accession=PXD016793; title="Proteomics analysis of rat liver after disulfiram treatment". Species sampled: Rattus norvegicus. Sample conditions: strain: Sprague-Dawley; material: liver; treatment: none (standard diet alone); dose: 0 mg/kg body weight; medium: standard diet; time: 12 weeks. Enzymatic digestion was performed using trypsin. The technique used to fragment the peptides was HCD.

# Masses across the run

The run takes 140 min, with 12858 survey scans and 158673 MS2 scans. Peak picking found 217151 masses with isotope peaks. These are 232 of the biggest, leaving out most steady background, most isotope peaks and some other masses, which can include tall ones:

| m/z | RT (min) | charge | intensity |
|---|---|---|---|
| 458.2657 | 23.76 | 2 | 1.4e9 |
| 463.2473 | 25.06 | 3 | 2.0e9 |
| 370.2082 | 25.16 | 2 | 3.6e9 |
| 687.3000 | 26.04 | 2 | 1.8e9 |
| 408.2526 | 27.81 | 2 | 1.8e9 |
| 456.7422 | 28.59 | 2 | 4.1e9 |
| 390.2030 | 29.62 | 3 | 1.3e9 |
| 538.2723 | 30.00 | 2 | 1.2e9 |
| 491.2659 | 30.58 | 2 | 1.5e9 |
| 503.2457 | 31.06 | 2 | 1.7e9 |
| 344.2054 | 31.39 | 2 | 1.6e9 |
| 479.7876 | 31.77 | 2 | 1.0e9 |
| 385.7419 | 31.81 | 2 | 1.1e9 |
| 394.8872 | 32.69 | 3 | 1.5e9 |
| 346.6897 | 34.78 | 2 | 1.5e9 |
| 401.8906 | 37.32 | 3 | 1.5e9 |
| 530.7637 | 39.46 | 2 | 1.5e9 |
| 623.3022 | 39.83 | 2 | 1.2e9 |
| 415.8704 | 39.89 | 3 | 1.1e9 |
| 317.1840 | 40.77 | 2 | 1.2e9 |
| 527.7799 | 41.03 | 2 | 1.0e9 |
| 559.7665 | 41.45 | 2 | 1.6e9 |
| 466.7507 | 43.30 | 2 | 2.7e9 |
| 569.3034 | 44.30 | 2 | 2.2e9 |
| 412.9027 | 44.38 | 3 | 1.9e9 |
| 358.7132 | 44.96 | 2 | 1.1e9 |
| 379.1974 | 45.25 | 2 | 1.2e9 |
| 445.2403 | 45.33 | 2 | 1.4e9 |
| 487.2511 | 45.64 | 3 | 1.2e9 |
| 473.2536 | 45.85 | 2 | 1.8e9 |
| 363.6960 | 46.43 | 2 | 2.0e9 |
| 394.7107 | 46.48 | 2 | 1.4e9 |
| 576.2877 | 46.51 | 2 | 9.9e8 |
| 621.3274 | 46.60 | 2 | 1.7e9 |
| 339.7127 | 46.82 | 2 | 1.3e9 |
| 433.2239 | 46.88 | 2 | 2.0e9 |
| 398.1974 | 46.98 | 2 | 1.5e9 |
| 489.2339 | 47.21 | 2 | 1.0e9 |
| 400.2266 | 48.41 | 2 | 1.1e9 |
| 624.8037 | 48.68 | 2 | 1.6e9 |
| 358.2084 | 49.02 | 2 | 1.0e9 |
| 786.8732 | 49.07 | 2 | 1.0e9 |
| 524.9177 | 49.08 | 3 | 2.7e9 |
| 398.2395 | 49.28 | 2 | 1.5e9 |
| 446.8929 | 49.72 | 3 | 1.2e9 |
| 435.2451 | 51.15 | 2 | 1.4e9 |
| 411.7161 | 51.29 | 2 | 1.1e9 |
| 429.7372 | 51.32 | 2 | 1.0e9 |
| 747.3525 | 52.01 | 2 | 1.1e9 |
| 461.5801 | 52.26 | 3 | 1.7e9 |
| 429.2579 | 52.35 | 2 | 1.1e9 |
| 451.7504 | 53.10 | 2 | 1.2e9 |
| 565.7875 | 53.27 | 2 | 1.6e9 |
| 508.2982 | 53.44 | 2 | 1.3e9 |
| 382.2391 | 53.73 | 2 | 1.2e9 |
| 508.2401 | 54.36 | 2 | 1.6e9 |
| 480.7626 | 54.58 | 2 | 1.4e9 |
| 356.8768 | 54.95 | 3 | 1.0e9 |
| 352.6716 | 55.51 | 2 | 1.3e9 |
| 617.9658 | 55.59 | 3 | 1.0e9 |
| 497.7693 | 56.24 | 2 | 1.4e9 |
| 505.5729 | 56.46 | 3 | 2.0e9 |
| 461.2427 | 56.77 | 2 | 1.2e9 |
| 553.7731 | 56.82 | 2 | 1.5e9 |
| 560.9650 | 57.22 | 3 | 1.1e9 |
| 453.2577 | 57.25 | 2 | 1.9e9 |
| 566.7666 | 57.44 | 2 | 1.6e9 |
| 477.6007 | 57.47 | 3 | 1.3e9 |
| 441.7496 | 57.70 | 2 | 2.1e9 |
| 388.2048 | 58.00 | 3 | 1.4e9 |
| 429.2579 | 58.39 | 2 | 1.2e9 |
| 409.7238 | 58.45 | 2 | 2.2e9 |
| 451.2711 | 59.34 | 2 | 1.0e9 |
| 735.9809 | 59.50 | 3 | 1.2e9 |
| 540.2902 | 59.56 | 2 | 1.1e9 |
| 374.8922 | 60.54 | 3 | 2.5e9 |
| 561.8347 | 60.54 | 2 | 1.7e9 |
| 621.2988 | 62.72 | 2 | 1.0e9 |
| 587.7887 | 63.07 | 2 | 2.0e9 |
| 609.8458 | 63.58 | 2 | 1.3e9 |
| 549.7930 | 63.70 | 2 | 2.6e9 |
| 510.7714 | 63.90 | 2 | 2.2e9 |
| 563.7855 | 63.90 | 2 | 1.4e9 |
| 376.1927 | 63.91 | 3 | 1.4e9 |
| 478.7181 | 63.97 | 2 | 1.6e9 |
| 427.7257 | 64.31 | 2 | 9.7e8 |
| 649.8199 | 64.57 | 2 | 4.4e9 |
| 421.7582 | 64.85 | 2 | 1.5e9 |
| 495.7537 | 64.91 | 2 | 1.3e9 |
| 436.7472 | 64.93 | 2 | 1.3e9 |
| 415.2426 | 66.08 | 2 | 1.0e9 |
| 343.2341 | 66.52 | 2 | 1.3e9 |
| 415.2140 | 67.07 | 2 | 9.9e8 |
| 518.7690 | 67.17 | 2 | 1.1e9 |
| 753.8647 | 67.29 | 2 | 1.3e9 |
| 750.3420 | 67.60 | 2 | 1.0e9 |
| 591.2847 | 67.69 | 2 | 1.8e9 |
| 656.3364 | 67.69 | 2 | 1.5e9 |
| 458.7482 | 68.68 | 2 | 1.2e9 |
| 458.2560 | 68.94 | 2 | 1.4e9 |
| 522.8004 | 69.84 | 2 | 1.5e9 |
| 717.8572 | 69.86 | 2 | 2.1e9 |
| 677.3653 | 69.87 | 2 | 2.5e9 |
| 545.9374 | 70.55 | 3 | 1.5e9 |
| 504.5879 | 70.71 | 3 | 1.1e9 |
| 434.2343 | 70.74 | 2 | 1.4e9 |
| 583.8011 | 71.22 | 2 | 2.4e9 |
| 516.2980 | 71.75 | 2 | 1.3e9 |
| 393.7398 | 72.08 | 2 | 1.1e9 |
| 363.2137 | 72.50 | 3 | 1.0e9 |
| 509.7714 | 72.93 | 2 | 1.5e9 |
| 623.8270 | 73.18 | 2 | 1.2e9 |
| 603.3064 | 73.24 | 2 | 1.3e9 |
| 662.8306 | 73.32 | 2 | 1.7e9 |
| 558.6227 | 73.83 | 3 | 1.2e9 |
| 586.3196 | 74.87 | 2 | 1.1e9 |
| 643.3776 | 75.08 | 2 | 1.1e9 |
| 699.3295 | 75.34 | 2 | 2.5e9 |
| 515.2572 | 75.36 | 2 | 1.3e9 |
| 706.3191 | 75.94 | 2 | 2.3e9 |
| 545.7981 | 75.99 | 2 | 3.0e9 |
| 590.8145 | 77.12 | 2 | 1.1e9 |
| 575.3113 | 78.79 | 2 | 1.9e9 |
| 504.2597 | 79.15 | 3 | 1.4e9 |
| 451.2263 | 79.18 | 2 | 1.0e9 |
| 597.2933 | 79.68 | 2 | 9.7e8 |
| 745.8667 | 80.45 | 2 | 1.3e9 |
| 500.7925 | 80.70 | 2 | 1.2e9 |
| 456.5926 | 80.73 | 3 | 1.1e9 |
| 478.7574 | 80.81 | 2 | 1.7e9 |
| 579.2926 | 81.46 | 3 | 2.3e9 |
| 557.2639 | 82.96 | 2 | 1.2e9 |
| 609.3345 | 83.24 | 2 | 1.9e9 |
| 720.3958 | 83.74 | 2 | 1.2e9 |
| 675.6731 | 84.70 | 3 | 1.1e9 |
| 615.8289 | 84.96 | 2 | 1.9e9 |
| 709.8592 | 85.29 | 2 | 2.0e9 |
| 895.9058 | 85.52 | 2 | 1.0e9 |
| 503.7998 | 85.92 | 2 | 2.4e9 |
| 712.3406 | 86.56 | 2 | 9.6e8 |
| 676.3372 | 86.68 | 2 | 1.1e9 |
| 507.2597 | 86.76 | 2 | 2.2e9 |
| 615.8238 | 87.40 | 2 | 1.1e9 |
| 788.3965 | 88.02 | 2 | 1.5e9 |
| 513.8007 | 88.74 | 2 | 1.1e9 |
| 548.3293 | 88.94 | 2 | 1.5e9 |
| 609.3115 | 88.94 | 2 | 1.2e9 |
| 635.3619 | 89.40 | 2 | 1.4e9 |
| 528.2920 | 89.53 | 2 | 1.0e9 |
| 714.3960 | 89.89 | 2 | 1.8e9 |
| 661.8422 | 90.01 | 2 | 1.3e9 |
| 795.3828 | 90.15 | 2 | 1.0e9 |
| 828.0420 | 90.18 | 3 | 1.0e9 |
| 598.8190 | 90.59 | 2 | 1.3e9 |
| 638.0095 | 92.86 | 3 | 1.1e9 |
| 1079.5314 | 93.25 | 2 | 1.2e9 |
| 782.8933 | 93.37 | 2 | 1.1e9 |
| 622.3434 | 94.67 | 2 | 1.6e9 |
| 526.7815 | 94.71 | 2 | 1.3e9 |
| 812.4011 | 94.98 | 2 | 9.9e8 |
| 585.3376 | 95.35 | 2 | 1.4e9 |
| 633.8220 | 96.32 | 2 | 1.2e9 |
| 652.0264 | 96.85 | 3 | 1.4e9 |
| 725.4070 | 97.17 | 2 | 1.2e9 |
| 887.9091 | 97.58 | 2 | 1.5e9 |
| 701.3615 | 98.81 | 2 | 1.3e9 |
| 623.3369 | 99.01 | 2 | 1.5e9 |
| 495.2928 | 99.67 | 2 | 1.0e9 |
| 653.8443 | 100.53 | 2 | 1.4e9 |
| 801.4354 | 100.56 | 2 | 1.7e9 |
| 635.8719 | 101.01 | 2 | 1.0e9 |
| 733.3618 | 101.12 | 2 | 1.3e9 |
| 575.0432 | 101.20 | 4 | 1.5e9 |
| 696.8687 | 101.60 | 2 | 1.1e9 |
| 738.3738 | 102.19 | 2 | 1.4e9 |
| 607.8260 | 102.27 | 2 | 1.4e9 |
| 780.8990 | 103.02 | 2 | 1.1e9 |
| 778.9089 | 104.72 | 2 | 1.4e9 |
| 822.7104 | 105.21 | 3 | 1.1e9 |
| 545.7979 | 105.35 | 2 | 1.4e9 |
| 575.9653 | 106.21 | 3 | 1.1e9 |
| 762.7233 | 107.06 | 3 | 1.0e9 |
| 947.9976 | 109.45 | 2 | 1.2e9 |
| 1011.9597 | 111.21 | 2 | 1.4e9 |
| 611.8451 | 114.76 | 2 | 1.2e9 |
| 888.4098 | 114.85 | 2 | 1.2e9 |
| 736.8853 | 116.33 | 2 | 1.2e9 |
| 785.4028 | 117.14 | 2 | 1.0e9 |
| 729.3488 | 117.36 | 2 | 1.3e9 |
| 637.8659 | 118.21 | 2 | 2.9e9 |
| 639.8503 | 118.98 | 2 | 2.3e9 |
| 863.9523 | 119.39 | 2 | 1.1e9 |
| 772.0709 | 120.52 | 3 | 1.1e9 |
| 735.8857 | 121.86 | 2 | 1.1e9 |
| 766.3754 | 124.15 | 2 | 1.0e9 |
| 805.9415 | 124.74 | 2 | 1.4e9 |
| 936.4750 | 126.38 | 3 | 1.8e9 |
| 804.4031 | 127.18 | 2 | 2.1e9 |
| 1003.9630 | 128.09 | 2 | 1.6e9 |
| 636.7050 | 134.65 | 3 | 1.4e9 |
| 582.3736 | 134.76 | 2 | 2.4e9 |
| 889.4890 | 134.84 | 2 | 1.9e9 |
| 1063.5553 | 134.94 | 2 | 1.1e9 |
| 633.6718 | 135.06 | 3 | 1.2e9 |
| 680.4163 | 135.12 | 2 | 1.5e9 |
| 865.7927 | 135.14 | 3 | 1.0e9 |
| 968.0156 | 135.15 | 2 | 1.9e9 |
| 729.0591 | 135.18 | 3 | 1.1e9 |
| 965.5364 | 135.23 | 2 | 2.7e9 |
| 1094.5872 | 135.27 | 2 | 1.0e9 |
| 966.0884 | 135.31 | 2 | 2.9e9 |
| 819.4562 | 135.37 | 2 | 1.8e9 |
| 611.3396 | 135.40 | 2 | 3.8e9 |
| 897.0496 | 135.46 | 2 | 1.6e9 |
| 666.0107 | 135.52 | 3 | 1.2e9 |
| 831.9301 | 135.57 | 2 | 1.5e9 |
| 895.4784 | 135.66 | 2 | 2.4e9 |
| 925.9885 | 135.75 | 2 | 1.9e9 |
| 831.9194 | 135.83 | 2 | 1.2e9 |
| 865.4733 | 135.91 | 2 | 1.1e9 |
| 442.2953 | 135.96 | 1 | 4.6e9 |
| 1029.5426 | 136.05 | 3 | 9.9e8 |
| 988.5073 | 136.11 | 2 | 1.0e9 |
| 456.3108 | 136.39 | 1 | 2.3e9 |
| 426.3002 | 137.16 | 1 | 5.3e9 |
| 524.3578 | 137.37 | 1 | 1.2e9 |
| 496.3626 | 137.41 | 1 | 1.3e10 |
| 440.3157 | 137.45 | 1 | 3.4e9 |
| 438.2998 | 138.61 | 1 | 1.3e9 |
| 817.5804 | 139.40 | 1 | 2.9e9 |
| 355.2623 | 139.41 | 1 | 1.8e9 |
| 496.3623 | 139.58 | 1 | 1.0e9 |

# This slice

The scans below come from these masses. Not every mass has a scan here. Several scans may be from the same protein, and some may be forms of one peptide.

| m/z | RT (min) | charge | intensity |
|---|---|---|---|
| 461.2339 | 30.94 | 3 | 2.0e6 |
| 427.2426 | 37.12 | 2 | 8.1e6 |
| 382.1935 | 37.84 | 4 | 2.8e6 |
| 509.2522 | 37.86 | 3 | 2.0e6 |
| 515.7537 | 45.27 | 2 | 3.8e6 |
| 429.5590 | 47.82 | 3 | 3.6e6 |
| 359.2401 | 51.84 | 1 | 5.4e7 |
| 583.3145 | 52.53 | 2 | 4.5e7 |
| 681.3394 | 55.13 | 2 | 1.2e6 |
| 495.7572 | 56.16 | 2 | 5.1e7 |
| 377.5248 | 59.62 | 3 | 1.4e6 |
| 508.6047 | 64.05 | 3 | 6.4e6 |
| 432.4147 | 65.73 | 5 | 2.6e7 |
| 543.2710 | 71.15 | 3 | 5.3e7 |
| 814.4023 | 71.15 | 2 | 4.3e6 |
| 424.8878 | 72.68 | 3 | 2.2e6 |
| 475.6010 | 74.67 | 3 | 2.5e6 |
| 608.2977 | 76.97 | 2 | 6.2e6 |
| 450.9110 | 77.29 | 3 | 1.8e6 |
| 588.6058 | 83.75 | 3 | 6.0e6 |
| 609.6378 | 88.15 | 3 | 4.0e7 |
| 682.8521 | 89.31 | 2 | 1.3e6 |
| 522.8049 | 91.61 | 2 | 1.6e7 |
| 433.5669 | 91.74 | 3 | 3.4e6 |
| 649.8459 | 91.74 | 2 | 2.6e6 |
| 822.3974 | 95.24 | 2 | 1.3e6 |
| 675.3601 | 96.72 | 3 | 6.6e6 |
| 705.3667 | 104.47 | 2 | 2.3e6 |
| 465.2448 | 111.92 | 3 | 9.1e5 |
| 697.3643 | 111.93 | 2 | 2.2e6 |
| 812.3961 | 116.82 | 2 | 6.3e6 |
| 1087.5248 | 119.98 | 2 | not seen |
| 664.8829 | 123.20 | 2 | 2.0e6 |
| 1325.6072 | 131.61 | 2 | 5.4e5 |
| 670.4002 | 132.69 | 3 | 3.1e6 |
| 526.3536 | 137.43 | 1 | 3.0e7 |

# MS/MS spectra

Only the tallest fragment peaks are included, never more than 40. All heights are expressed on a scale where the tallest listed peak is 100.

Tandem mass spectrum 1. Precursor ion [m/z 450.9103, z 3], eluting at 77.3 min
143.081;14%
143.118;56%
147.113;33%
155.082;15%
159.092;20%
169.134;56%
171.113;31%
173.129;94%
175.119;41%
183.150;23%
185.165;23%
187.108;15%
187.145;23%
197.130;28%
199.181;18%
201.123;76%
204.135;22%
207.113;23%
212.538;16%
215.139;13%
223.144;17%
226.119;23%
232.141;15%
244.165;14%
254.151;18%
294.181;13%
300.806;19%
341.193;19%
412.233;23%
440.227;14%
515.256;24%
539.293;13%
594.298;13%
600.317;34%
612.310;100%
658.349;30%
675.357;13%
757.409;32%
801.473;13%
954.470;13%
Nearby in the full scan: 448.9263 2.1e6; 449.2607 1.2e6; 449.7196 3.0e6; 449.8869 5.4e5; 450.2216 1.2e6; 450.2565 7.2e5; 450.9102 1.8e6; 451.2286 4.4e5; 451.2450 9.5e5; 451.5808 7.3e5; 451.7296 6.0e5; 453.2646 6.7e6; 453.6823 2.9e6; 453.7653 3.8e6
Identified fragments: 147.113 -> y1+, 204.135 -> y2+, 341.193 -> y3+, 515.256 -> y5+, 612.310 -> y6+, 954.470 -> y9+, 201.123 -> b2+, 187.108 -> y2-NH3+, 594.298 -> y6-H2O+, 440.227 -> y8-H2O++, 173.129 -> a2+, 169.134 -> int PV-CO, 197.130 -> int PV, 254.151 -> int PVG, 539.293 -> int PVGWV, 159.092 -> imm W
Likeliest peptide: LSPVGWVPSSHGK
Match confidence: 99%

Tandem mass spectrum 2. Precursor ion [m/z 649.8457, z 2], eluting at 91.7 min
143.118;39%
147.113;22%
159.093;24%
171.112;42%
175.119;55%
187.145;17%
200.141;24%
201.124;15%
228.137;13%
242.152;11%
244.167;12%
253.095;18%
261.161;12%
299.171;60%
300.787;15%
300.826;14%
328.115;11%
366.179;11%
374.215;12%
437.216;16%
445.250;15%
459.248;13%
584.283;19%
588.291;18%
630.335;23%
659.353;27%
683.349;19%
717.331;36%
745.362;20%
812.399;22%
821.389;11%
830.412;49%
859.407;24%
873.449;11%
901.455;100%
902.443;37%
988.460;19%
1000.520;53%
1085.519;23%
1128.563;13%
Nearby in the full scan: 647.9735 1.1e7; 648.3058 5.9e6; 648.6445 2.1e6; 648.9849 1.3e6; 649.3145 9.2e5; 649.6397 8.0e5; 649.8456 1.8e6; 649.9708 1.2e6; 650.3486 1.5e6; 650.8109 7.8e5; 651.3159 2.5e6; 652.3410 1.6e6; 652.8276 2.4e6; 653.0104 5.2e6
Identified fragments: 175.119 -> y1+, 459.248 -> y3+, 588.291 -> y4+, 717.331 -> y5+, 830.412 -> y6+, 901.455 -> y7+, 1000.520 -> y8+, 1128.563 -> y9+, 171.112 -> b2+, 299.171 -> b3+, 812.399 -> y6-H2O+, 143.118 -> a2+, 242.152 -> int LQ
Likeliest peptide: GLQVALEEFHR
Match confidence: 99%
Another precursor seems to contribute: HDIAFVEFENDGQAGAAR [z=3] - 253.095 -> b2+, 366.179 -> b3+, 374.215 -> y4+, 437.216 -> b4+, 445.250 -> y5+, 584.283 -> b5+, 630.335 -> y7+, 683.349 -> b6+, 745.362 -> y8+

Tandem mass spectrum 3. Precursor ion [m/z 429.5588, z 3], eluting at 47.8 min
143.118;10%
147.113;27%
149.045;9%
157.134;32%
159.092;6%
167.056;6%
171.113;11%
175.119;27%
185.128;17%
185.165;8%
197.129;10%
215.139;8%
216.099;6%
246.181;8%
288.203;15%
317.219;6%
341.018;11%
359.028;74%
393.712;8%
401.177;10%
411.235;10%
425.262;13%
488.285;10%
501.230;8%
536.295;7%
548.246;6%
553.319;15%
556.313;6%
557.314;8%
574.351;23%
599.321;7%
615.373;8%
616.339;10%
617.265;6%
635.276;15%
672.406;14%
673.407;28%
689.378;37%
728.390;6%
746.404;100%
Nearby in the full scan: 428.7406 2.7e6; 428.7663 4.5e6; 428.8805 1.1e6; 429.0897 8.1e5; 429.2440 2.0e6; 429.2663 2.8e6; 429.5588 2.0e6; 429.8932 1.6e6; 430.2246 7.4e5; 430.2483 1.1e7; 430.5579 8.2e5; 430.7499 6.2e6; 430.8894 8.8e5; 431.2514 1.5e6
Identified fragments: 175.119 -> y1+, 288.203 -> y2+, 425.262 -> y3+, 553.319 -> y4+, 401.177 -> b3+, 548.246 -> b4+, 635.276 -> b5+, 536.295 -> y4-NH3+, 617.265 -> b5-H2O+
Likeliest peptide: RDEFSVQHIR
Match confidence: 99%

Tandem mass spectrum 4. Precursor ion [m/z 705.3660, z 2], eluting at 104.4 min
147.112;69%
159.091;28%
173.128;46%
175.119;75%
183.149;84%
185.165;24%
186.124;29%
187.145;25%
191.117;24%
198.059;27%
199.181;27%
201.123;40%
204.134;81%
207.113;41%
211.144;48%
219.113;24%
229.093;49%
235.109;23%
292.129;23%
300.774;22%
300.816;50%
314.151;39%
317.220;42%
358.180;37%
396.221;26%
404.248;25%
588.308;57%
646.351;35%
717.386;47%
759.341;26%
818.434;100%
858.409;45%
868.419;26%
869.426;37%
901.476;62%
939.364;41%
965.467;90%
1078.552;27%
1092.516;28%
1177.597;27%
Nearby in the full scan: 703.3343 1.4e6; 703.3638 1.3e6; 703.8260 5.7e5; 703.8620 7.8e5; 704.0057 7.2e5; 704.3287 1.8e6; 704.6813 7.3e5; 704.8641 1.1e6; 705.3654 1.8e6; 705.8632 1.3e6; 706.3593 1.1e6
Identified fragments: 175.119 -> y1+, 646.351 -> y6+, 717.386 -> y7+, 818.434 -> y8+, 965.467 -> y9+, 1078.552 -> y10+, 588.308 -> y11++, 235.109 -> b2+, 901.476 -> y9-CH4SO+, 314.151 -> b3-H2O+, 207.113 -> a2+, 358.180 -> int PLM[+15.9949]
Likeliest peptide: FSPLM[+15.9949]TAEALGTR
Match confidence: 90%

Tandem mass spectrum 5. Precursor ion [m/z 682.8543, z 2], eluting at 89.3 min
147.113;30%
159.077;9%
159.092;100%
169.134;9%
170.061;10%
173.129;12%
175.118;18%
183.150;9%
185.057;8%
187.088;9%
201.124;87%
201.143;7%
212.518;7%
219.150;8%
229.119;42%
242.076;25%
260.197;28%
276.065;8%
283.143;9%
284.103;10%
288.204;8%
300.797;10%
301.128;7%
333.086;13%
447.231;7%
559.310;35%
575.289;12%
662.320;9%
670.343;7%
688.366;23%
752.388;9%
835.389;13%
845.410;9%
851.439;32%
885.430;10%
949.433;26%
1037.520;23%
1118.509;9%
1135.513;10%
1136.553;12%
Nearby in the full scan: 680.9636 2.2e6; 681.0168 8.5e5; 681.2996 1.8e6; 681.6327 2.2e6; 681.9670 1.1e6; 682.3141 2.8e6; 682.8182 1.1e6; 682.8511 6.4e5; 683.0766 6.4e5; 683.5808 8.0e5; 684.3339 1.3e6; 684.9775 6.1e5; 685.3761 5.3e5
Identified fragments: 175.118 -> y1+, 447.231 -> y4+, 575.289 -> y5+, 688.366 -> y6+, 851.439 -> y7+, 1037.520 -> y8+, 229.119 -> b2+, 201.124 -> a2+, 159.092 -> imm W
Likeliest peptide: VEVWYIQGSQR
Match confidence: 98%
Another precursor seems to contribute: DIWNM[+15.9949]EPSDLK [z=2] - 147.113 -> y1+, 260.197 -> y2+, 559.310 -> y5+, 835.389 -> y7+, 949.433 -> y8+, 1135.513 -> y9+

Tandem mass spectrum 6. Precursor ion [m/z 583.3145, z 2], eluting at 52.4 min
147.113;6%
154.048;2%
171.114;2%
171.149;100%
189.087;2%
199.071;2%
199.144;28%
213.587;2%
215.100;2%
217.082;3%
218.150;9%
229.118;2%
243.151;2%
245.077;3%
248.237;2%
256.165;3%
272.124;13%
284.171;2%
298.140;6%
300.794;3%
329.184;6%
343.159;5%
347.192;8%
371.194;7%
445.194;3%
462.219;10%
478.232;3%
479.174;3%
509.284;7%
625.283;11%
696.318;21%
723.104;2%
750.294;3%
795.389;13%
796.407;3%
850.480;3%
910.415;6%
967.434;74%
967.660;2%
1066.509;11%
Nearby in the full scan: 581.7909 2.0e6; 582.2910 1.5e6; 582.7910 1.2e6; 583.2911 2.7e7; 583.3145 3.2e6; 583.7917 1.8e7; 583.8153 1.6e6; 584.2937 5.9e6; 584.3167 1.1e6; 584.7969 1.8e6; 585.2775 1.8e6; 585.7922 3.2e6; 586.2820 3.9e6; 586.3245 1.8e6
Identified fragments: 147.113 -> y1+, 218.150 -> y2+, 347.192 -> y3+, 462.219 -> y4+, 625.283 -> y5+, 795.389 -> y7+, 329.184 -> y3-H2O+, 445.194 -> y4-NH3+
Likeliest peptide: LRTLGYDEAK
Match confidence: 95%

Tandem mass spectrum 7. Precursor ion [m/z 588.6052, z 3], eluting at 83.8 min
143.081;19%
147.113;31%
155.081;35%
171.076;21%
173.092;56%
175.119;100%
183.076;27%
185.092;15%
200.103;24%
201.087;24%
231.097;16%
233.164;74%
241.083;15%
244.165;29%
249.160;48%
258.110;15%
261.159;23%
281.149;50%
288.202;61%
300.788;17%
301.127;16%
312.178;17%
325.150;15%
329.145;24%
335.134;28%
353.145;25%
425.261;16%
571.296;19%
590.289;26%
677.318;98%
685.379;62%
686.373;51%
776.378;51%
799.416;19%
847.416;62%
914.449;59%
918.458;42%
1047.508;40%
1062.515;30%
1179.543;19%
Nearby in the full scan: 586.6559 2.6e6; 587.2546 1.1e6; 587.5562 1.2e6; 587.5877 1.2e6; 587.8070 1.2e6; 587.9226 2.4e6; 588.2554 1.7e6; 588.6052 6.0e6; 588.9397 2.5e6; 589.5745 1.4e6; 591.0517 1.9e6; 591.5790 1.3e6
Identified fragments: 175.119 -> y1+, 312.178 -> y2+, 590.289 -> y4+, 677.318 -> y5+, 776.378 -> y6+, 847.416 -> y7+, 918.458 -> y8+, 1047.508 -> y9+, 201.087 -> b2+, 183.076 -> b2-H2O+, 173.092 -> a2+, 329.145 -> int EAQ
Likeliest peptide: EASTEAQEAAVSFMHR
Match confidence: 99%

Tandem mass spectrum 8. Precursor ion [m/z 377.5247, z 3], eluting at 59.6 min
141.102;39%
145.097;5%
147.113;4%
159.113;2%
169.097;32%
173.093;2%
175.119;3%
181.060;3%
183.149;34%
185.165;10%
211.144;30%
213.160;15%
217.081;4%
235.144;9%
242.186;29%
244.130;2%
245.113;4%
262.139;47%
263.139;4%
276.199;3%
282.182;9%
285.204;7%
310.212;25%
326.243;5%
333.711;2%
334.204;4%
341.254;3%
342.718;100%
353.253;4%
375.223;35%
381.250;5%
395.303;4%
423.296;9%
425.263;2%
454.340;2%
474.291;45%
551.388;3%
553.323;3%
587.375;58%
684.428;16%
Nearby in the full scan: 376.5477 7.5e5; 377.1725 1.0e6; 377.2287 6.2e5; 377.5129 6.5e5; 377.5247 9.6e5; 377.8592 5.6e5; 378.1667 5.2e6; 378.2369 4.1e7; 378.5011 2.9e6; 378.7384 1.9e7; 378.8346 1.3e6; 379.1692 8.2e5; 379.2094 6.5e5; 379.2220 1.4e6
Relative to scan 3, the neutral mass is about 156.10 Da lighter. Shared peaks include that scan's y1+, y3+ and y4+.
Identified fragments: 175.119 -> y1+, 425.263 -> y3+, 553.323 -> y4+, 217.081 -> a2+
Likeliest peptide: DEFSVQHIR
Match confidence: 90%

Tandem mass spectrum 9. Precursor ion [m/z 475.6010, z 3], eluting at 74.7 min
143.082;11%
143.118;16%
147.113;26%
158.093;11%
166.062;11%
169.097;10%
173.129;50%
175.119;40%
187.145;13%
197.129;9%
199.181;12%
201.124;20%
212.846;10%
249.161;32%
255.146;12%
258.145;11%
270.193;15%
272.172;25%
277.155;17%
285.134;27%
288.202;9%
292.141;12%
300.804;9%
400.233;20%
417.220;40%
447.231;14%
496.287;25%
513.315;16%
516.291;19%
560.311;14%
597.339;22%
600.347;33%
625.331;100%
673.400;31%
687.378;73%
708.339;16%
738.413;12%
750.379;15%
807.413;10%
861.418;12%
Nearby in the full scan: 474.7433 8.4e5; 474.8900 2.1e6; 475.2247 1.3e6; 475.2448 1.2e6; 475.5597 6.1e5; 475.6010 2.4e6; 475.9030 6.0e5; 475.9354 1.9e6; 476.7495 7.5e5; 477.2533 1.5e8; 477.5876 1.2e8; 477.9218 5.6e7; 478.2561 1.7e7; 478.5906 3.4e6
Identified fragments: 175.119 -> y1+, 272.172 -> y2+, 400.233 -> y3+, 513.315 -> y4+, 600.347 -> y5+, 687.378 -> y6+, 270.193 -> b2+, 496.287 -> b4+, 625.331 -> b5+, 738.413 -> b6+, 158.093 -> y1-NH3+, 255.146 -> y2-NH3+, 597.339 -> a5+, 173.129 -> int IS-CO, 201.124 -> int IS
Likeliest peptide: RLPEEISSIQPR
Match confidence: 99%

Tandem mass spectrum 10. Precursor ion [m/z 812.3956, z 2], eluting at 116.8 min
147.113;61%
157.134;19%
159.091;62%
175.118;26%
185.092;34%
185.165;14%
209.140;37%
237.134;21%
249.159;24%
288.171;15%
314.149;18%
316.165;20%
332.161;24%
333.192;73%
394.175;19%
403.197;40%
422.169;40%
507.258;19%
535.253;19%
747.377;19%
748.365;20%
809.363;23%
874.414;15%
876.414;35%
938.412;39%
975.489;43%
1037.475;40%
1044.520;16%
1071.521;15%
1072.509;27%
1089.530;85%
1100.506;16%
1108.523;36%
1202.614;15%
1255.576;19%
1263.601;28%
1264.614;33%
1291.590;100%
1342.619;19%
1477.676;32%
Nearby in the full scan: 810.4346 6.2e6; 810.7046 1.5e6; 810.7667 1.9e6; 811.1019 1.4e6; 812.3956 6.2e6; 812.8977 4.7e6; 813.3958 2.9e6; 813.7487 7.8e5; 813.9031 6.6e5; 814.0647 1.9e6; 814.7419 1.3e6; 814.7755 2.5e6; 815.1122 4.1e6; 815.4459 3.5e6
Identified fragments: 147.113 -> y1+, 333.192 -> y2+, 747.377 -> y5+, 876.414 -> y6+, 975.489 -> y7+, 1089.530 -> y8+, 1202.614 -> y9+, 422.169 -> b3+, 535.253 -> b4+, 748.365 -> b6+, 1291.590 -> b10+, 1477.676 -> b11+, 316.165 -> y2-NH3+, 1071.521 -> y8-H2O+, 1072.509 -> y8-NH3+, 394.175 -> a3+, 507.258 -> a4+, 1263.601 -> a10+, 159.091 -> imm W, 1264.614 -> a10+ M+1
Likeliest peptide: Q[-17.0265]FYINVEREEWK
Match confidence: 70%

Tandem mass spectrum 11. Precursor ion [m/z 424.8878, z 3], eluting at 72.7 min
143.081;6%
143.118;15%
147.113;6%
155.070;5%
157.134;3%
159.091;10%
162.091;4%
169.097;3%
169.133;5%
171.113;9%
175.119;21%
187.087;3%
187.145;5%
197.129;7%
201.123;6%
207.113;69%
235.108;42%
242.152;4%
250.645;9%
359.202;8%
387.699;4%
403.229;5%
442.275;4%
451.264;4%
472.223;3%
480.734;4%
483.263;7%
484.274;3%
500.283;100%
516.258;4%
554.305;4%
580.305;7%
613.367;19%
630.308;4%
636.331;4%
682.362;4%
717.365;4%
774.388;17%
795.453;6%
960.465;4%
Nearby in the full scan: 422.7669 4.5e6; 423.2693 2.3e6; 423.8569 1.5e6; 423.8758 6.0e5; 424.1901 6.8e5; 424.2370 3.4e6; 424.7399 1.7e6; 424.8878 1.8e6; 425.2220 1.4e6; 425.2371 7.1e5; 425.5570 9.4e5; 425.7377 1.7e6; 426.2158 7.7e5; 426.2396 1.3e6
Identified fragments: 175.119 -> y1+, 451.264 -> y3+, 580.305 -> y4+, 717.365 -> y5+, 774.388 -> y6+, 387.699 -> y6++, 960.465 -> y7+, 480.734 -> y7++, 516.258 -> y8++, 143.081 -> b2+, 242.152 -> b3+, 472.223 -> y7-NH3++, 159.091 -> imm W
Likeliest peptide: AAVAWGHEYLR
Match confidence: 99%

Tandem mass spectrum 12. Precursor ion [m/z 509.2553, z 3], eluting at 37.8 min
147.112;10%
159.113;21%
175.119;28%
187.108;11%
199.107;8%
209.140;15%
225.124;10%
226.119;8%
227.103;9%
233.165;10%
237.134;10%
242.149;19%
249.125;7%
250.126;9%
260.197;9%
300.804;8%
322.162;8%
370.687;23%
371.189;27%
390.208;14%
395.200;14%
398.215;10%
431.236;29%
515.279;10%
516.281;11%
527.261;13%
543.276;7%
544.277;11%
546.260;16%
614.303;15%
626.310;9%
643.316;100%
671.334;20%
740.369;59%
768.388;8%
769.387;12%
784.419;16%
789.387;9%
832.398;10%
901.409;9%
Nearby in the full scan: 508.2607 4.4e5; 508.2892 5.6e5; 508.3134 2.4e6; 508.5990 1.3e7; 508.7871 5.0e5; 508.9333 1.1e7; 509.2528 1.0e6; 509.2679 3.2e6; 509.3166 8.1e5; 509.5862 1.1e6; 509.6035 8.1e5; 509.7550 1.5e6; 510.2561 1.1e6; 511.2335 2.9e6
Identified fragments: 175.119 -> y1+, 390.208 -> y3+, 527.261 -> y4+, 614.303 -> y5+, 901.409 -> y8+, 398.215 -> b3+, 233.165 -> a2+
Likeliest peptide: LFHVQGTESHNTR
Match confidence: 99%

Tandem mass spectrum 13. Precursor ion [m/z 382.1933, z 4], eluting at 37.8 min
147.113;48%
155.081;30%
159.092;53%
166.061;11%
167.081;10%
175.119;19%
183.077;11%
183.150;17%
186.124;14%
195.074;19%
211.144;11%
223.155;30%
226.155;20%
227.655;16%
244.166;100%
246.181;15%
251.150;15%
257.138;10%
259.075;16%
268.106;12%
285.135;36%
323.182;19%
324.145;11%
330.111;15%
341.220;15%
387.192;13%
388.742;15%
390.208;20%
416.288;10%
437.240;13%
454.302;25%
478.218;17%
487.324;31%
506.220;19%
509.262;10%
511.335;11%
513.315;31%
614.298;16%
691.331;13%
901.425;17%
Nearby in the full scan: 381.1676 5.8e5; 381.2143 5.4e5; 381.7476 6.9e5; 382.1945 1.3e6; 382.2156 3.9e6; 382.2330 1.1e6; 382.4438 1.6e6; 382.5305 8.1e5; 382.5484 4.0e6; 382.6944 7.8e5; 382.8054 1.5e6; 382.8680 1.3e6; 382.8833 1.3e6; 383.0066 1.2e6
Same neutral mass as scan 12, at another charge and at about the same time. The peaks in common include that scan's y1+, y3+, y5+ and y8+.
Identified fragments: 175.119 -> y1+, 390.208 -> y3+, 614.298 -> y5+, 901.425 -> y8+, 509.262 -> y4-H2O+
Likeliest peptide: LFHVQGTESHNTR
Match confidence: 90%

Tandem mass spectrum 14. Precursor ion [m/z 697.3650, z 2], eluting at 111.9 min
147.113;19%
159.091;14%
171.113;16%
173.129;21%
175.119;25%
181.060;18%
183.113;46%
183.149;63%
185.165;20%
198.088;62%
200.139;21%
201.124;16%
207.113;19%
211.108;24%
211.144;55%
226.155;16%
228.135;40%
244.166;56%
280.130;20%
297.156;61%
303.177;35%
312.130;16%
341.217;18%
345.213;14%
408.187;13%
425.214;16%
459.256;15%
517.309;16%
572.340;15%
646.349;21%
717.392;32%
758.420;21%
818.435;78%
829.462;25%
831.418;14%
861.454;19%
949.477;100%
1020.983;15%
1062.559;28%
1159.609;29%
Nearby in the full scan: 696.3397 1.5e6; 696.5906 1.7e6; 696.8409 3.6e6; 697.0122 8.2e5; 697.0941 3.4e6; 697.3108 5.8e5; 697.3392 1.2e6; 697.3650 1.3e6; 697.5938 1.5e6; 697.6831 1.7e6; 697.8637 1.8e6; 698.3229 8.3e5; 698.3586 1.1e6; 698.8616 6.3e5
Compared with scan 4, the neutral mass is about 16.00 Da lighter. Recurring here: scan 4's y1+, y6+, y7+ and y8+. Moved by the same mass: that scan's y9+ to 949.477, y10+ to 1062.559.
Identified fragments: 175.119 -> y1+, 517.309 -> y5+, 646.349 -> y6+, 717.392 -> y7+, 818.435 -> y8+, 949.477 -> y9+, 1062.559 -> y10+, 1159.609 -> y11+, 207.113 -> a2+
Likeliest peptide: FSPLMTAEALGTR
Match confidence: 90%

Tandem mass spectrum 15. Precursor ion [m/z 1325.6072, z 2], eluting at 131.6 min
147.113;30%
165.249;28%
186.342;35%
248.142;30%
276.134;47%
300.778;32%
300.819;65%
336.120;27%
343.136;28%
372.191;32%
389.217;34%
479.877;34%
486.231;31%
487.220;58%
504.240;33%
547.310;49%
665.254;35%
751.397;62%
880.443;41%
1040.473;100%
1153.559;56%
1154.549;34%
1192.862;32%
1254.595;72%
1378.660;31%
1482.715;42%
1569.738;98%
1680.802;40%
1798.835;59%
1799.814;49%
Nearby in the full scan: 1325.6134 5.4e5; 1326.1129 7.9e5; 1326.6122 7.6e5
Identified fragments: 147.113 -> y1+, 547.310 -> y5+, 751.397 -> y7+, 880.443 -> y8+, 1040.473 -> y9+, 1153.559 -> y10+, 1254.595 -> y11+, 1482.715 -> y13+, 1569.738 -> y14+, 1798.835 -> y16+, 276.134 -> b2+, 389.217 -> b3+, 504.240 -> b4+, 1680.802 -> y15-NH3+, 372.191 -> b3-NH3+, 486.231 -> b4-H2O+, 487.220 -> b4-NH3+, 248.142 -> a2+
Likeliest peptide: QFLDC[+57.0215]STTQSDLTLC[+57.0215]EGFSEALK
Match confidence: 99%

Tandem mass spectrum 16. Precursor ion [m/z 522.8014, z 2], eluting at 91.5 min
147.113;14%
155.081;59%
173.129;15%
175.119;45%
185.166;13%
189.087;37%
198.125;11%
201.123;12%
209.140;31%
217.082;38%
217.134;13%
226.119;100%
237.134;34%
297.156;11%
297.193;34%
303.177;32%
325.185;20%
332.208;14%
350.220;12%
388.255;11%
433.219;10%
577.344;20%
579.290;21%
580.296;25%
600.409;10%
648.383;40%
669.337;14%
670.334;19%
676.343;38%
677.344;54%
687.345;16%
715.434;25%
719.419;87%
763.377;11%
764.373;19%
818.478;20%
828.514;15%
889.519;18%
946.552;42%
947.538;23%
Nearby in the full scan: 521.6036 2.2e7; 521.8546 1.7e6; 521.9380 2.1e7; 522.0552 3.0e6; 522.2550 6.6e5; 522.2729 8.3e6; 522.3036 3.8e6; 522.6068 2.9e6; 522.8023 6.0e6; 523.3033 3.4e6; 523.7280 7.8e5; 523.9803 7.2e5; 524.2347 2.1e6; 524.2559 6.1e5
Identified fragments: 147.113 -> y1+, 388.255 -> y3+, 600.409 -> y5+, 715.434 -> y6+, 828.514 -> y7+, 217.082 -> b2+, 189.087 -> a2+
Likeliest peptide: SEIDLVQIK
Match confidence: 85%
Another precursor seems to contribute: HVISYSLSPFEQR [z=3] - 175.119 -> y1+, 237.134 -> b2+, 303.177 -> y2+, 350.220 -> b3+, 579.290 -> y4+, 676.343 -> y5+, 687.345 -> b6+, 763.377 -> y6+

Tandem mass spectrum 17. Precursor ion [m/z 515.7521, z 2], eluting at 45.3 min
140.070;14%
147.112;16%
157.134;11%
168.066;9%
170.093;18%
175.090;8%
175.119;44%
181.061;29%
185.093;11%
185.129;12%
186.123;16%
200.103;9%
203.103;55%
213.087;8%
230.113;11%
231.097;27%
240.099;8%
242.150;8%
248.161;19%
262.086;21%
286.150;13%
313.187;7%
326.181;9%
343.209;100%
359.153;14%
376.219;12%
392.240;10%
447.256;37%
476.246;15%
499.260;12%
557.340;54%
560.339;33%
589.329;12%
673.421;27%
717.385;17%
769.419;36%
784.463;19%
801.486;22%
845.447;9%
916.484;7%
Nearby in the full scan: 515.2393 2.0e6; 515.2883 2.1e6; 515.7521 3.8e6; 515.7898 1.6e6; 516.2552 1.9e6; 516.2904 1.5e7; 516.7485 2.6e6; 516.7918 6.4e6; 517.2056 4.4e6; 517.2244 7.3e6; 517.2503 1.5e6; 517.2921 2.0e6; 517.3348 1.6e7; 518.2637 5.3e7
Identified fragments: 175.119 -> y1+, 557.340 -> y5+, 769.419 -> y7+, 262.086 -> b2+
Likeliest peptide: NM[+15.9949]PDPITAR
Match confidence: 40%
Another precursor seems to contribute: TEQLIAQTK [z=2] - 147.112 -> y1+, 231.097 -> b2+, 248.161 -> y2+, 376.219 -> y3+, 447.256 -> y4+, 560.339 -> y5+, 673.421 -> y6+, 801.486 -> y7+

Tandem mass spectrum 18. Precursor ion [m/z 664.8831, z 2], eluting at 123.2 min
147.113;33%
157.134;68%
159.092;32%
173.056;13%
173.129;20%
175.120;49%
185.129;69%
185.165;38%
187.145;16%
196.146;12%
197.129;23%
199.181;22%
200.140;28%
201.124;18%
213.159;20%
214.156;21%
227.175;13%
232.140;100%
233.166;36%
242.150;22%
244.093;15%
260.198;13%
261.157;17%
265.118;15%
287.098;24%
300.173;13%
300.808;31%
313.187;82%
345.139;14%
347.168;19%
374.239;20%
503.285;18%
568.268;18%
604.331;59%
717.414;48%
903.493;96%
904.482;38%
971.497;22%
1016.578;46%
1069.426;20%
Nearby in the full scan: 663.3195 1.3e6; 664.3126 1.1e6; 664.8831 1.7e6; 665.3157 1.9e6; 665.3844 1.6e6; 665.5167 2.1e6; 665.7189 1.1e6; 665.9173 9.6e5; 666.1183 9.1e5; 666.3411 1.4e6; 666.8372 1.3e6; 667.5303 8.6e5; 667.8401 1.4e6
Identified fragments: 147.113 -> y1+, 260.198 -> y2+, 374.239 -> y3+, 503.285 -> y4+, 604.331 -> y5+, 717.414 -> y6+, 903.493 -> y7+, 1016.578 -> y8+, 185.129 -> b2+, 313.187 -> b3+, 157.134 -> a2+, 214.156 -> int LQ-CO, 242.150 -> int LQ, 244.093 -> int EN, 300.173 -> int IW, 345.139 -> int TEN, 159.092 -> imm W
Likeliest peptide: ALQIWITENLK
Match confidence: 99%

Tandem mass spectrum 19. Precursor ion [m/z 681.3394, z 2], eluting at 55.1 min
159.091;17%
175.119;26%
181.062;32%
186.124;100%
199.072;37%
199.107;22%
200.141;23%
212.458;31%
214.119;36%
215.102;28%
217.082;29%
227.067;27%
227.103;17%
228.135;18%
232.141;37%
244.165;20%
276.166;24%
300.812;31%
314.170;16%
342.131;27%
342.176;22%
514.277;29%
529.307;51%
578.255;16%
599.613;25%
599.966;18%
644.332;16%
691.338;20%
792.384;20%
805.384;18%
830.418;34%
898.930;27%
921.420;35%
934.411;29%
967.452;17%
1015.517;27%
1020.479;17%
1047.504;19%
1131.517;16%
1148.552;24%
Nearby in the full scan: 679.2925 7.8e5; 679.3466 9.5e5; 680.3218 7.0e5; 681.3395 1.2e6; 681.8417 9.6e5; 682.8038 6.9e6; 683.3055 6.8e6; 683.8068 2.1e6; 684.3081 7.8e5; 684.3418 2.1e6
Identified fragments: 175.119 -> y1+, 232.141 -> y2+, 578.255 -> y6+, 691.338 -> y7+, 792.384 -> y8+, 921.420 -> y9+, 1020.479 -> y10+, 1148.552 -> y11+, 214.119 -> b2+, 342.176 -> b3+, 1015.517 -> b10+, 1131.517 -> y11-NH3+, 186.124 -> a2+
Likeliest peptide: [+57.0215]-GVQVETISSGDGR
Match confidence: 65%

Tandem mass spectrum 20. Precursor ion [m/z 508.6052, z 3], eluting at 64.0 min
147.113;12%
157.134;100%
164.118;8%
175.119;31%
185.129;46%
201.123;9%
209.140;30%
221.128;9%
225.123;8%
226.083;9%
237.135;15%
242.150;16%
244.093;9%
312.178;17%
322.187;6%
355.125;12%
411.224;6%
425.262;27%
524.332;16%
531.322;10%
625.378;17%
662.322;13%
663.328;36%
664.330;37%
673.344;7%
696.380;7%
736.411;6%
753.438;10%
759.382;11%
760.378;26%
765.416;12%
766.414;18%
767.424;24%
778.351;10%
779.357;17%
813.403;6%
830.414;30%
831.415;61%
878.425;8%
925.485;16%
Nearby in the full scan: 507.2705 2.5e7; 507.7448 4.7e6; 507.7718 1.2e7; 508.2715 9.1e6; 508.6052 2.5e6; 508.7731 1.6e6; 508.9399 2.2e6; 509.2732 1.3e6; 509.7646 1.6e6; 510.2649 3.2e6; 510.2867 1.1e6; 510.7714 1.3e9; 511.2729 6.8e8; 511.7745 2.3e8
Identified fragments: 175.119 -> y1+, 312.178 -> y2+, 425.262 -> y3+, 524.332 -> y4+, 625.378 -> y5+, 753.438 -> y6+, 925.485 -> y8+, 242.150 -> b2+, 736.411 -> y6-NH3+, 225.123 -> b2-NH3+
Likeliest peptide: LQQDLGDQTVLHR isolated at M+1
Match confidence: 99%

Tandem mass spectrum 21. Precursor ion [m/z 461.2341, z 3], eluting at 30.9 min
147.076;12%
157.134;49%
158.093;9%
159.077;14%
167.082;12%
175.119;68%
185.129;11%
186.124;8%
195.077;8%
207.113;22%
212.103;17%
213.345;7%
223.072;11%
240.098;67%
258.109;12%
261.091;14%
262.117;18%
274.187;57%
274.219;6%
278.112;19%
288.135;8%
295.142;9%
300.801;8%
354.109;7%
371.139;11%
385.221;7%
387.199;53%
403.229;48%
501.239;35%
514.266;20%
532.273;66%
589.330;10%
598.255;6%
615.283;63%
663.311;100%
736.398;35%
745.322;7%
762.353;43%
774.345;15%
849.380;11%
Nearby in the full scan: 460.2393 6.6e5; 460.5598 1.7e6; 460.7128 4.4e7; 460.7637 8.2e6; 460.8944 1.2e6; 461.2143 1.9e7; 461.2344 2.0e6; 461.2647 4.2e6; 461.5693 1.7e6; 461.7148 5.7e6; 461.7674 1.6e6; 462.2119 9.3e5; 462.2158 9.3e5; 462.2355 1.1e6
Identified fragments: nothing assigned
Likeliest peptide: not identified

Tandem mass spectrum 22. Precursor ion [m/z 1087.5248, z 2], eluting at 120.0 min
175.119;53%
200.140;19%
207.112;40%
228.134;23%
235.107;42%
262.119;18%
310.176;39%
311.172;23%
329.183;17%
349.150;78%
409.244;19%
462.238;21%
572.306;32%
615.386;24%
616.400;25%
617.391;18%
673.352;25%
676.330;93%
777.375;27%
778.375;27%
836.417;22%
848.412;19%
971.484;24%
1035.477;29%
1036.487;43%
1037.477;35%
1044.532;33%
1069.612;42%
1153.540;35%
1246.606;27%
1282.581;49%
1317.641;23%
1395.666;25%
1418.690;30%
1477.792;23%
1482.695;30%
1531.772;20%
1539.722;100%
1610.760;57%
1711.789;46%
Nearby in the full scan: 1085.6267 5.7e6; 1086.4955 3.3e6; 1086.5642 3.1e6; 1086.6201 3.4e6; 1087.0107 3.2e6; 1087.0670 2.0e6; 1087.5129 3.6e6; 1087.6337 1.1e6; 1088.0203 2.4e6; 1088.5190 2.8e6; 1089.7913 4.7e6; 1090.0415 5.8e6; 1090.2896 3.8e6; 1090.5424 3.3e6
Identified fragments: 310.176 -> y2+, 409.244 -> y3+, 572.306 -> y4+, 673.352 -> y5+, 836.417 -> y6+, 1153.540 -> y9+, 1282.581 -> y10+, 1395.666 -> y11+, 1482.695 -> y12+, 1539.722 -> y13+, 1610.760 -> y14+, 1711.789 -> y15+, 235.107 -> b2+, 349.150 -> b3+, 462.238 -> b4+, 778.375 -> b8+, 207.112 -> a2+, 200.140 -> int NL-CO, 228.134 -> int NL, 262.119 -> int FN, 311.172 -> int NLT-H2O, 329.183 -> int NLT
Likeliest peptide: SFNLTAGSLESTEYTYVYK isolated at M+1
Match confidence: 99%

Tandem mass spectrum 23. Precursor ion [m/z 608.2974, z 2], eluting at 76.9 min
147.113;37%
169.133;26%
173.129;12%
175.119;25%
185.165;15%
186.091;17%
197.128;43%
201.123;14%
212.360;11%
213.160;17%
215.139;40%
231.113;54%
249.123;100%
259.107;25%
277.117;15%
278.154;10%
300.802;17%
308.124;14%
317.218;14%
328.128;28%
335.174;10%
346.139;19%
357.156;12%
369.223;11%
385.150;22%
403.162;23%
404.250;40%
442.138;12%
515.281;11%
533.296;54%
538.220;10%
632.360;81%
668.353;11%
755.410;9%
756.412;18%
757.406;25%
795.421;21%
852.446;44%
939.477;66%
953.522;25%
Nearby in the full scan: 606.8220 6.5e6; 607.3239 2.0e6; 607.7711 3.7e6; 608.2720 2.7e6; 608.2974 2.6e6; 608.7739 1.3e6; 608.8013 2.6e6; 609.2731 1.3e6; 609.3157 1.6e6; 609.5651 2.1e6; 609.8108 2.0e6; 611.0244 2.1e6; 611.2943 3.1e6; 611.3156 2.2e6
Identified fragments: 147.113 -> y1+, 317.218 -> y3+, 404.250 -> y4+, 533.296 -> y5+, 632.360 -> y6+, 795.421 -> y7+, 852.446 -> y8+, 939.477 -> y9+, 277.117 -> b2+, 515.281 -> y5-H2O+, 259.107 -> b2-H2O+, 346.139 -> b3-H2O+, 403.162 -> b4-H2O+, 249.123 -> a2+, 308.124 -> int SGY
Likeliest peptide: EFSGYVESGLK
Match confidence: 99%

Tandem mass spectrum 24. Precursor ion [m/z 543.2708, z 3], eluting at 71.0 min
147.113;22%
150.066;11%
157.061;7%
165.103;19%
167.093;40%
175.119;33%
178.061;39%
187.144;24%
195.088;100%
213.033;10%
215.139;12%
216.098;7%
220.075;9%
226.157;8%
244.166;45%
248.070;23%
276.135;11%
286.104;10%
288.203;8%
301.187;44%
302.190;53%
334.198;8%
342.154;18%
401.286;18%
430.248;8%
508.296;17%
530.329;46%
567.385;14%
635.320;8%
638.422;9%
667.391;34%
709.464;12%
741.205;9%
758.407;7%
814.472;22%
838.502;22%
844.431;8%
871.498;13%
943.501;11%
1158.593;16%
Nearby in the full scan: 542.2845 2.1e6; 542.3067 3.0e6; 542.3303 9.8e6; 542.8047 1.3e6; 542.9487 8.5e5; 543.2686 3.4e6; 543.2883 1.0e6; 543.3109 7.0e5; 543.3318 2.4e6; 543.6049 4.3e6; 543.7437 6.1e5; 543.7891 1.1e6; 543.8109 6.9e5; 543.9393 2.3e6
Identified fragments: 175.119 -> y1+, 288.203 -> y2+, 401.286 -> y3+, 530.329 -> y4+, 667.391 -> y5+, 334.198 -> y5++, 943.501 -> y7+, 1158.593 -> y9+, 195.088 -> b2+, 342.154 -> b3+, 635.320 -> y10-NH3++, 167.093 -> a2+, 216.098 -> int NT, 276.135 -> int FQ
Likeliest peptide: GHFQNTEFHELIR
Match confidence: 99%
Another precursor seems to contribute: SC[+57.0215]EAAPLLPK [z=2] - 147.113 -> y1+, 244.166 -> y2+, 248.070 -> b2+, 567.385 -> y5+, 638.422 -> y6+, 709.464 -> y7+, 838.502 -> y8+

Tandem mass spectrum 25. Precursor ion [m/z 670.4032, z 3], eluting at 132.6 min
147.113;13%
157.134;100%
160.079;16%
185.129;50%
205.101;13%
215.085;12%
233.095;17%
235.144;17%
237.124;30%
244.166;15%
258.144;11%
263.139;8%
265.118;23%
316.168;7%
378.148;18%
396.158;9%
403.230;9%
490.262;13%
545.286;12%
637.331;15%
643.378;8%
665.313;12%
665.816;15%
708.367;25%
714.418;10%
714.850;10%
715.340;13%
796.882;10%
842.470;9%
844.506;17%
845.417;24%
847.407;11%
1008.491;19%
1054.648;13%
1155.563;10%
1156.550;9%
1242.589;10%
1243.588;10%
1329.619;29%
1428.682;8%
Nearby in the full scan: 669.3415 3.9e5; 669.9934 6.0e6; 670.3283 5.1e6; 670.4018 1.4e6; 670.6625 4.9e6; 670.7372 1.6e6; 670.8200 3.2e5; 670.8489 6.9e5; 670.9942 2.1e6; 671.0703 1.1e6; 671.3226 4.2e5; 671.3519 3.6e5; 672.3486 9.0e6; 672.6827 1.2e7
Identified fragments: 147.113 -> y1+, 244.166 -> y2+, 643.378 -> y7+, 714.418 -> y8+, 842.470 -> y9+, 844.506 -> b8+, 1054.648 -> b10+
Likeliest peptide: LVHPNVIAPLLQASAAVAPK
Match confidence: 90%

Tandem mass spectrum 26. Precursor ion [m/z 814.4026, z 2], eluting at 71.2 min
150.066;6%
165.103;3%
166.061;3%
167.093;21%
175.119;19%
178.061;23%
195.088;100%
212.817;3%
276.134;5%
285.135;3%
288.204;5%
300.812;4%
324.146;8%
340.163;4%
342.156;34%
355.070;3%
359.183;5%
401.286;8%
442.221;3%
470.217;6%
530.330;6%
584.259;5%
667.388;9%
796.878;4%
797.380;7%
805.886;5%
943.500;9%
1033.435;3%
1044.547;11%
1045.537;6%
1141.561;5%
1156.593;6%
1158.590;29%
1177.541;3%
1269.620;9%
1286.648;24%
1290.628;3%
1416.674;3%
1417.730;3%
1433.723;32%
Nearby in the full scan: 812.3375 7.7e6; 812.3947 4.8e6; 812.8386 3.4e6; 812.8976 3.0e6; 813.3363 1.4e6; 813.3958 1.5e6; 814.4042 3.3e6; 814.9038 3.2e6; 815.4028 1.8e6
Same neutral mass as scan 24, in a different charge state and at about the same time. Shared peaks include that scan's b3+, y1+, y2+, y3+, y4+, y5+, y7+ and y9+.
Identified fragments: 175.119 -> y1+, 288.204 -> y2+, 401.286 -> y3+, 530.330 -> y4+, 667.388 -> y5+, 943.500 -> y7+, 1044.547 -> y8+, 1158.590 -> y9+, 1286.648 -> y10+, 1433.723 -> y11+, 195.088 -> b2+, 342.156 -> b3+, 470.217 -> b4+, 584.259 -> b5+, 1141.561 -> y9-NH3+, 1269.620 -> y10-NH3+, 324.146 -> b3-H2O+, 167.093 -> a2+, 442.221 -> a4+, 805.886 -> prec-NH3++, 276.134 -> int FQ, 285.135 -> int HF
Likeliest peptide: GHFQNTEFHELIR
Match confidence: 99%

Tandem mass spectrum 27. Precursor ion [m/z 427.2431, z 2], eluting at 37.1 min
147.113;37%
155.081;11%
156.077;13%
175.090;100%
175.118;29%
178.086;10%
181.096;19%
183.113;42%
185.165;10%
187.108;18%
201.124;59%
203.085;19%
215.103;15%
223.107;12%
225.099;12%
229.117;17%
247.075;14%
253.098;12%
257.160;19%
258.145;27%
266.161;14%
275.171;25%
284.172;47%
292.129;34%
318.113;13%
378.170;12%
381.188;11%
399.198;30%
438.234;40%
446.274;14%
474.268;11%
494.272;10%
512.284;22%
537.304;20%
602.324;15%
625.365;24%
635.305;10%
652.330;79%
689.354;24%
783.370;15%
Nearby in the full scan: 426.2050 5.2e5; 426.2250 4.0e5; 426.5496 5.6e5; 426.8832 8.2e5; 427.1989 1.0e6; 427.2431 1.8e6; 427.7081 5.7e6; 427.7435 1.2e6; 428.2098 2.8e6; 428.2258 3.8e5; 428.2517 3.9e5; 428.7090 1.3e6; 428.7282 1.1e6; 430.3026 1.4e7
Identified fragments: 147.113 -> y1+, 284.172 -> y2+, 512.284 -> y4+, 625.365 -> y5+, 229.117 -> b2+, 266.161 -> y2-H2O+, 494.272 -> y4-H2O+, 689.354 -> b6-H2O+, 201.124 -> a2+
Likeliest peptide: DLLDLHK
Match confidence: 85%
Alternative assignments: DLLLDHK, 5%
The peaks leave doubt about the order of one residue pair.

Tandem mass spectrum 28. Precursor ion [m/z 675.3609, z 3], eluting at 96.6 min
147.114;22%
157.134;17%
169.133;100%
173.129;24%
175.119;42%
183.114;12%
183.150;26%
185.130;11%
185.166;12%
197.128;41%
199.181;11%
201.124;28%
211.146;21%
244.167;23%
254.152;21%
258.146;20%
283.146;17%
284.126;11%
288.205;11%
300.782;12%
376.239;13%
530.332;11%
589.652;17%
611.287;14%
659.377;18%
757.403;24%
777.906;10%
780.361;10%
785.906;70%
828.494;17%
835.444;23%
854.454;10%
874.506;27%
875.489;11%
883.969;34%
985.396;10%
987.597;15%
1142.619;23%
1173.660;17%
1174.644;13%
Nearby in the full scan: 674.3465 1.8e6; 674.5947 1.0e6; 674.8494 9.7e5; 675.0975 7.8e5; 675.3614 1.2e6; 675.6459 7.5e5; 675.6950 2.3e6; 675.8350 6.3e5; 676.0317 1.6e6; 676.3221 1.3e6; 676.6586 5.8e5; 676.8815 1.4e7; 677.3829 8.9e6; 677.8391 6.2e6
Identified fragments: 175.119 -> y1+, 288.205 -> y2+, 530.332 -> y4+, 659.377 -> y5+, 874.506 -> y7+, 987.597 -> y8+, 1173.660 -> y10+, 757.403 -> y13++, 785.906 -> y14++, 835.444 -> y15++, 883.969 -> y16++, 589.652 -> y16+++, 258.146 -> b3+, 254.152 -> int PVG, 284.126 -> int GPE
Likeliest peptide: SGLPVGPENGELSKEELIR
Match confidence: 99%

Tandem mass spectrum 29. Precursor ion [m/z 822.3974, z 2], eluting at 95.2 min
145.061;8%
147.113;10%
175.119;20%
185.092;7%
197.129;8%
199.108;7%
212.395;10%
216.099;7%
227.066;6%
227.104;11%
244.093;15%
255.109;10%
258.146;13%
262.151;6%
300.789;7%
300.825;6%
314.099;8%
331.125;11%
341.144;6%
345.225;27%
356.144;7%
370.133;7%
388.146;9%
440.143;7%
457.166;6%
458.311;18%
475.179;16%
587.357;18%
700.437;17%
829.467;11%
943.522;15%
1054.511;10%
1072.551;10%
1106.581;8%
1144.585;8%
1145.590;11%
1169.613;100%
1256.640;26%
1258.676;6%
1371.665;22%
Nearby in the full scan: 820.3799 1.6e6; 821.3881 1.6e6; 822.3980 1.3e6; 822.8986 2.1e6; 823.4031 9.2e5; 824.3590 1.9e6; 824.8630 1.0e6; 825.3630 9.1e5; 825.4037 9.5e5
Identified fragments: 175.119 -> y1+, 345.225 -> y3+, 458.311 -> y4+, 587.357 -> y5+, 700.437 -> y6+, 829.467 -> y7+, 943.522 -> y8+, 1072.551 -> y9+, 1169.613 -> y10+, 1256.640 -> y11+, 1371.665 -> y12+, 145.061 -> b2+, 388.146 -> b4+, 475.179 -> b5+, 255.109 -> b3-H2O+, 370.133 -> b4-H2O+, 457.166 -> b5-H2O+, 185.092 -> int SP, 199.108 -> int PE-CO, 216.099 -> int SQ, 227.104 -> int PE, 244.093 -> int QD, 331.125 -> int SQD, 341.144 -> int PEN
Likeliest peptide: GSQDSPENELELGLR
Match confidence: 99%

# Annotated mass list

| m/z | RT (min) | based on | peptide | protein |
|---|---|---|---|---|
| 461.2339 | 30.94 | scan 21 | no label | - |
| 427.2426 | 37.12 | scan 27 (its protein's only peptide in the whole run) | DLLDLHK | Fibp (rests on one peptide) |
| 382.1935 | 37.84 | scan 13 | LFHVQGTESHNTR | Vill |
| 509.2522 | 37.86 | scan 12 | LFHVQGTESHNTR | Vill |
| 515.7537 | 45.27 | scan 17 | NM[+15.9949]PDPITAR (only a guess) | Rbbp9, if the peptide is right |
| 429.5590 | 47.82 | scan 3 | RDEFSVQHIR | Ttc19 |
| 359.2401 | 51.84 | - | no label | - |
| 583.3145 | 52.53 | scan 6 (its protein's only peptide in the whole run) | LRTLGYDEAK | Espn (rests on one peptide) |
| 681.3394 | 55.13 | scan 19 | [+57.0215]-GVQVETISSGDGR (uncertain) | Fkbp1a, if the peptide is right |
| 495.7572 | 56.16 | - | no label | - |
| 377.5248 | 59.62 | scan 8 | DEFSVQHIR | Ttc19 |
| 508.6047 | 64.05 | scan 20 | LQQDLGDQTVLHR isolated at M+1 | Vill |
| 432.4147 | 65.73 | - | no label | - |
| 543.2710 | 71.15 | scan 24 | GHFQNTEFHELIR | Rbbp9 |
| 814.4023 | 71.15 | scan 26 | GHFQNTEFHELIR | Rbbp9 |
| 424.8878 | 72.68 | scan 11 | AAVAWGHEYLR | Vill |
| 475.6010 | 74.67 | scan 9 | RLPEEISSIQPR | Vill |
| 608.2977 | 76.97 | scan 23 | EFSGYVESGLK | Anxa7 |
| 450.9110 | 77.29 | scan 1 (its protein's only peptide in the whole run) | LSPVGWVPSSHGK | Cdc42ep1 (rests on one peptide) |
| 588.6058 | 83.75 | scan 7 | EASTEAQEAAVSFMHR | Vill |
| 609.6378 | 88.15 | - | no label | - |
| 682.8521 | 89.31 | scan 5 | VEVWYIQGSQR | Vill |
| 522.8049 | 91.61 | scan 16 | SEIDLVQIK | Anxa7 |
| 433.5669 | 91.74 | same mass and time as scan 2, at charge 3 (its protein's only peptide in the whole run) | GLQVALEEFHR | Rarres2 (rests on one peptide) |
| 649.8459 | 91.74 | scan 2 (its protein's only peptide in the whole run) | GLQVALEEFHR | Rarres2 (rests on one peptide) |
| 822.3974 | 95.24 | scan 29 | GSQDSPENELELGLR | Vill |
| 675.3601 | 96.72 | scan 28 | SGLPVGPENGELSKEELIR | Srpra |
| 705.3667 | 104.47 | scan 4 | FSPLM[+15.9949]TAEALGTR | Pdxdc1 |
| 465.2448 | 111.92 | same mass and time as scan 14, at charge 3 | FSPLMTAEALGTR | Pdxdc1 |
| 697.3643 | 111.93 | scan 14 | FSPLMTAEALGTR | Pdxdc1 |
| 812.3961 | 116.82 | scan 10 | Q[-17.0265]FYINVEREEWK (uncertain) | Eif4a1, if the peptide is right |
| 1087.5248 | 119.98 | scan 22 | SFNLTAGSLESTEYTYVYK isolated at M+1 | Pdxdc1 |
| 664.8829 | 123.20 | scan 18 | ALQIWITENLK | Vill |
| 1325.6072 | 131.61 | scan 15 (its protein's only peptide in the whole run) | QFLDC[+57.0215]STTQSDLTLC[+57.0215]EGFSEALK | Chchd10 (rests on one peptide) |
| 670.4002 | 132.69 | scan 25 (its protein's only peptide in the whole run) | LVHPNVIAPLLQASAAVAPK | Cyp4f6 (rests on one peptide) |
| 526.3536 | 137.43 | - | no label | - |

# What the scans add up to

- Scans 3 and 8: 2 peptides of Tetratricopeptide repeat protein 19, mitochondrial (Ttc19, D4A6D7). These scans cover residues 342-351 of its 365 residues.
- Scans 4, 14 and 22: 2 peptides of Pyridoxal-dependent decarboxylase domain-containing protein 1 (Pdxdc1, A0A1W2Q6L1). These scans cover residues 496-508 and 699-717 of its 820 residues.
- Scans 5, 7, 9, 11, 12, 13, 18, 20 and 29: 8 peptides of Villin-like (Vill, D3Z8F1). These scans cover residues 15-25, 66-94, 391-401, 508-520, 600-611, 663-673 and 760-774 of its 836 residues.
- Scans 16 and 23: 2 peptides of Annexin (Anxa7, F7F6D1). These scans cover residues 407-417 and 456-464 of its 497 residues.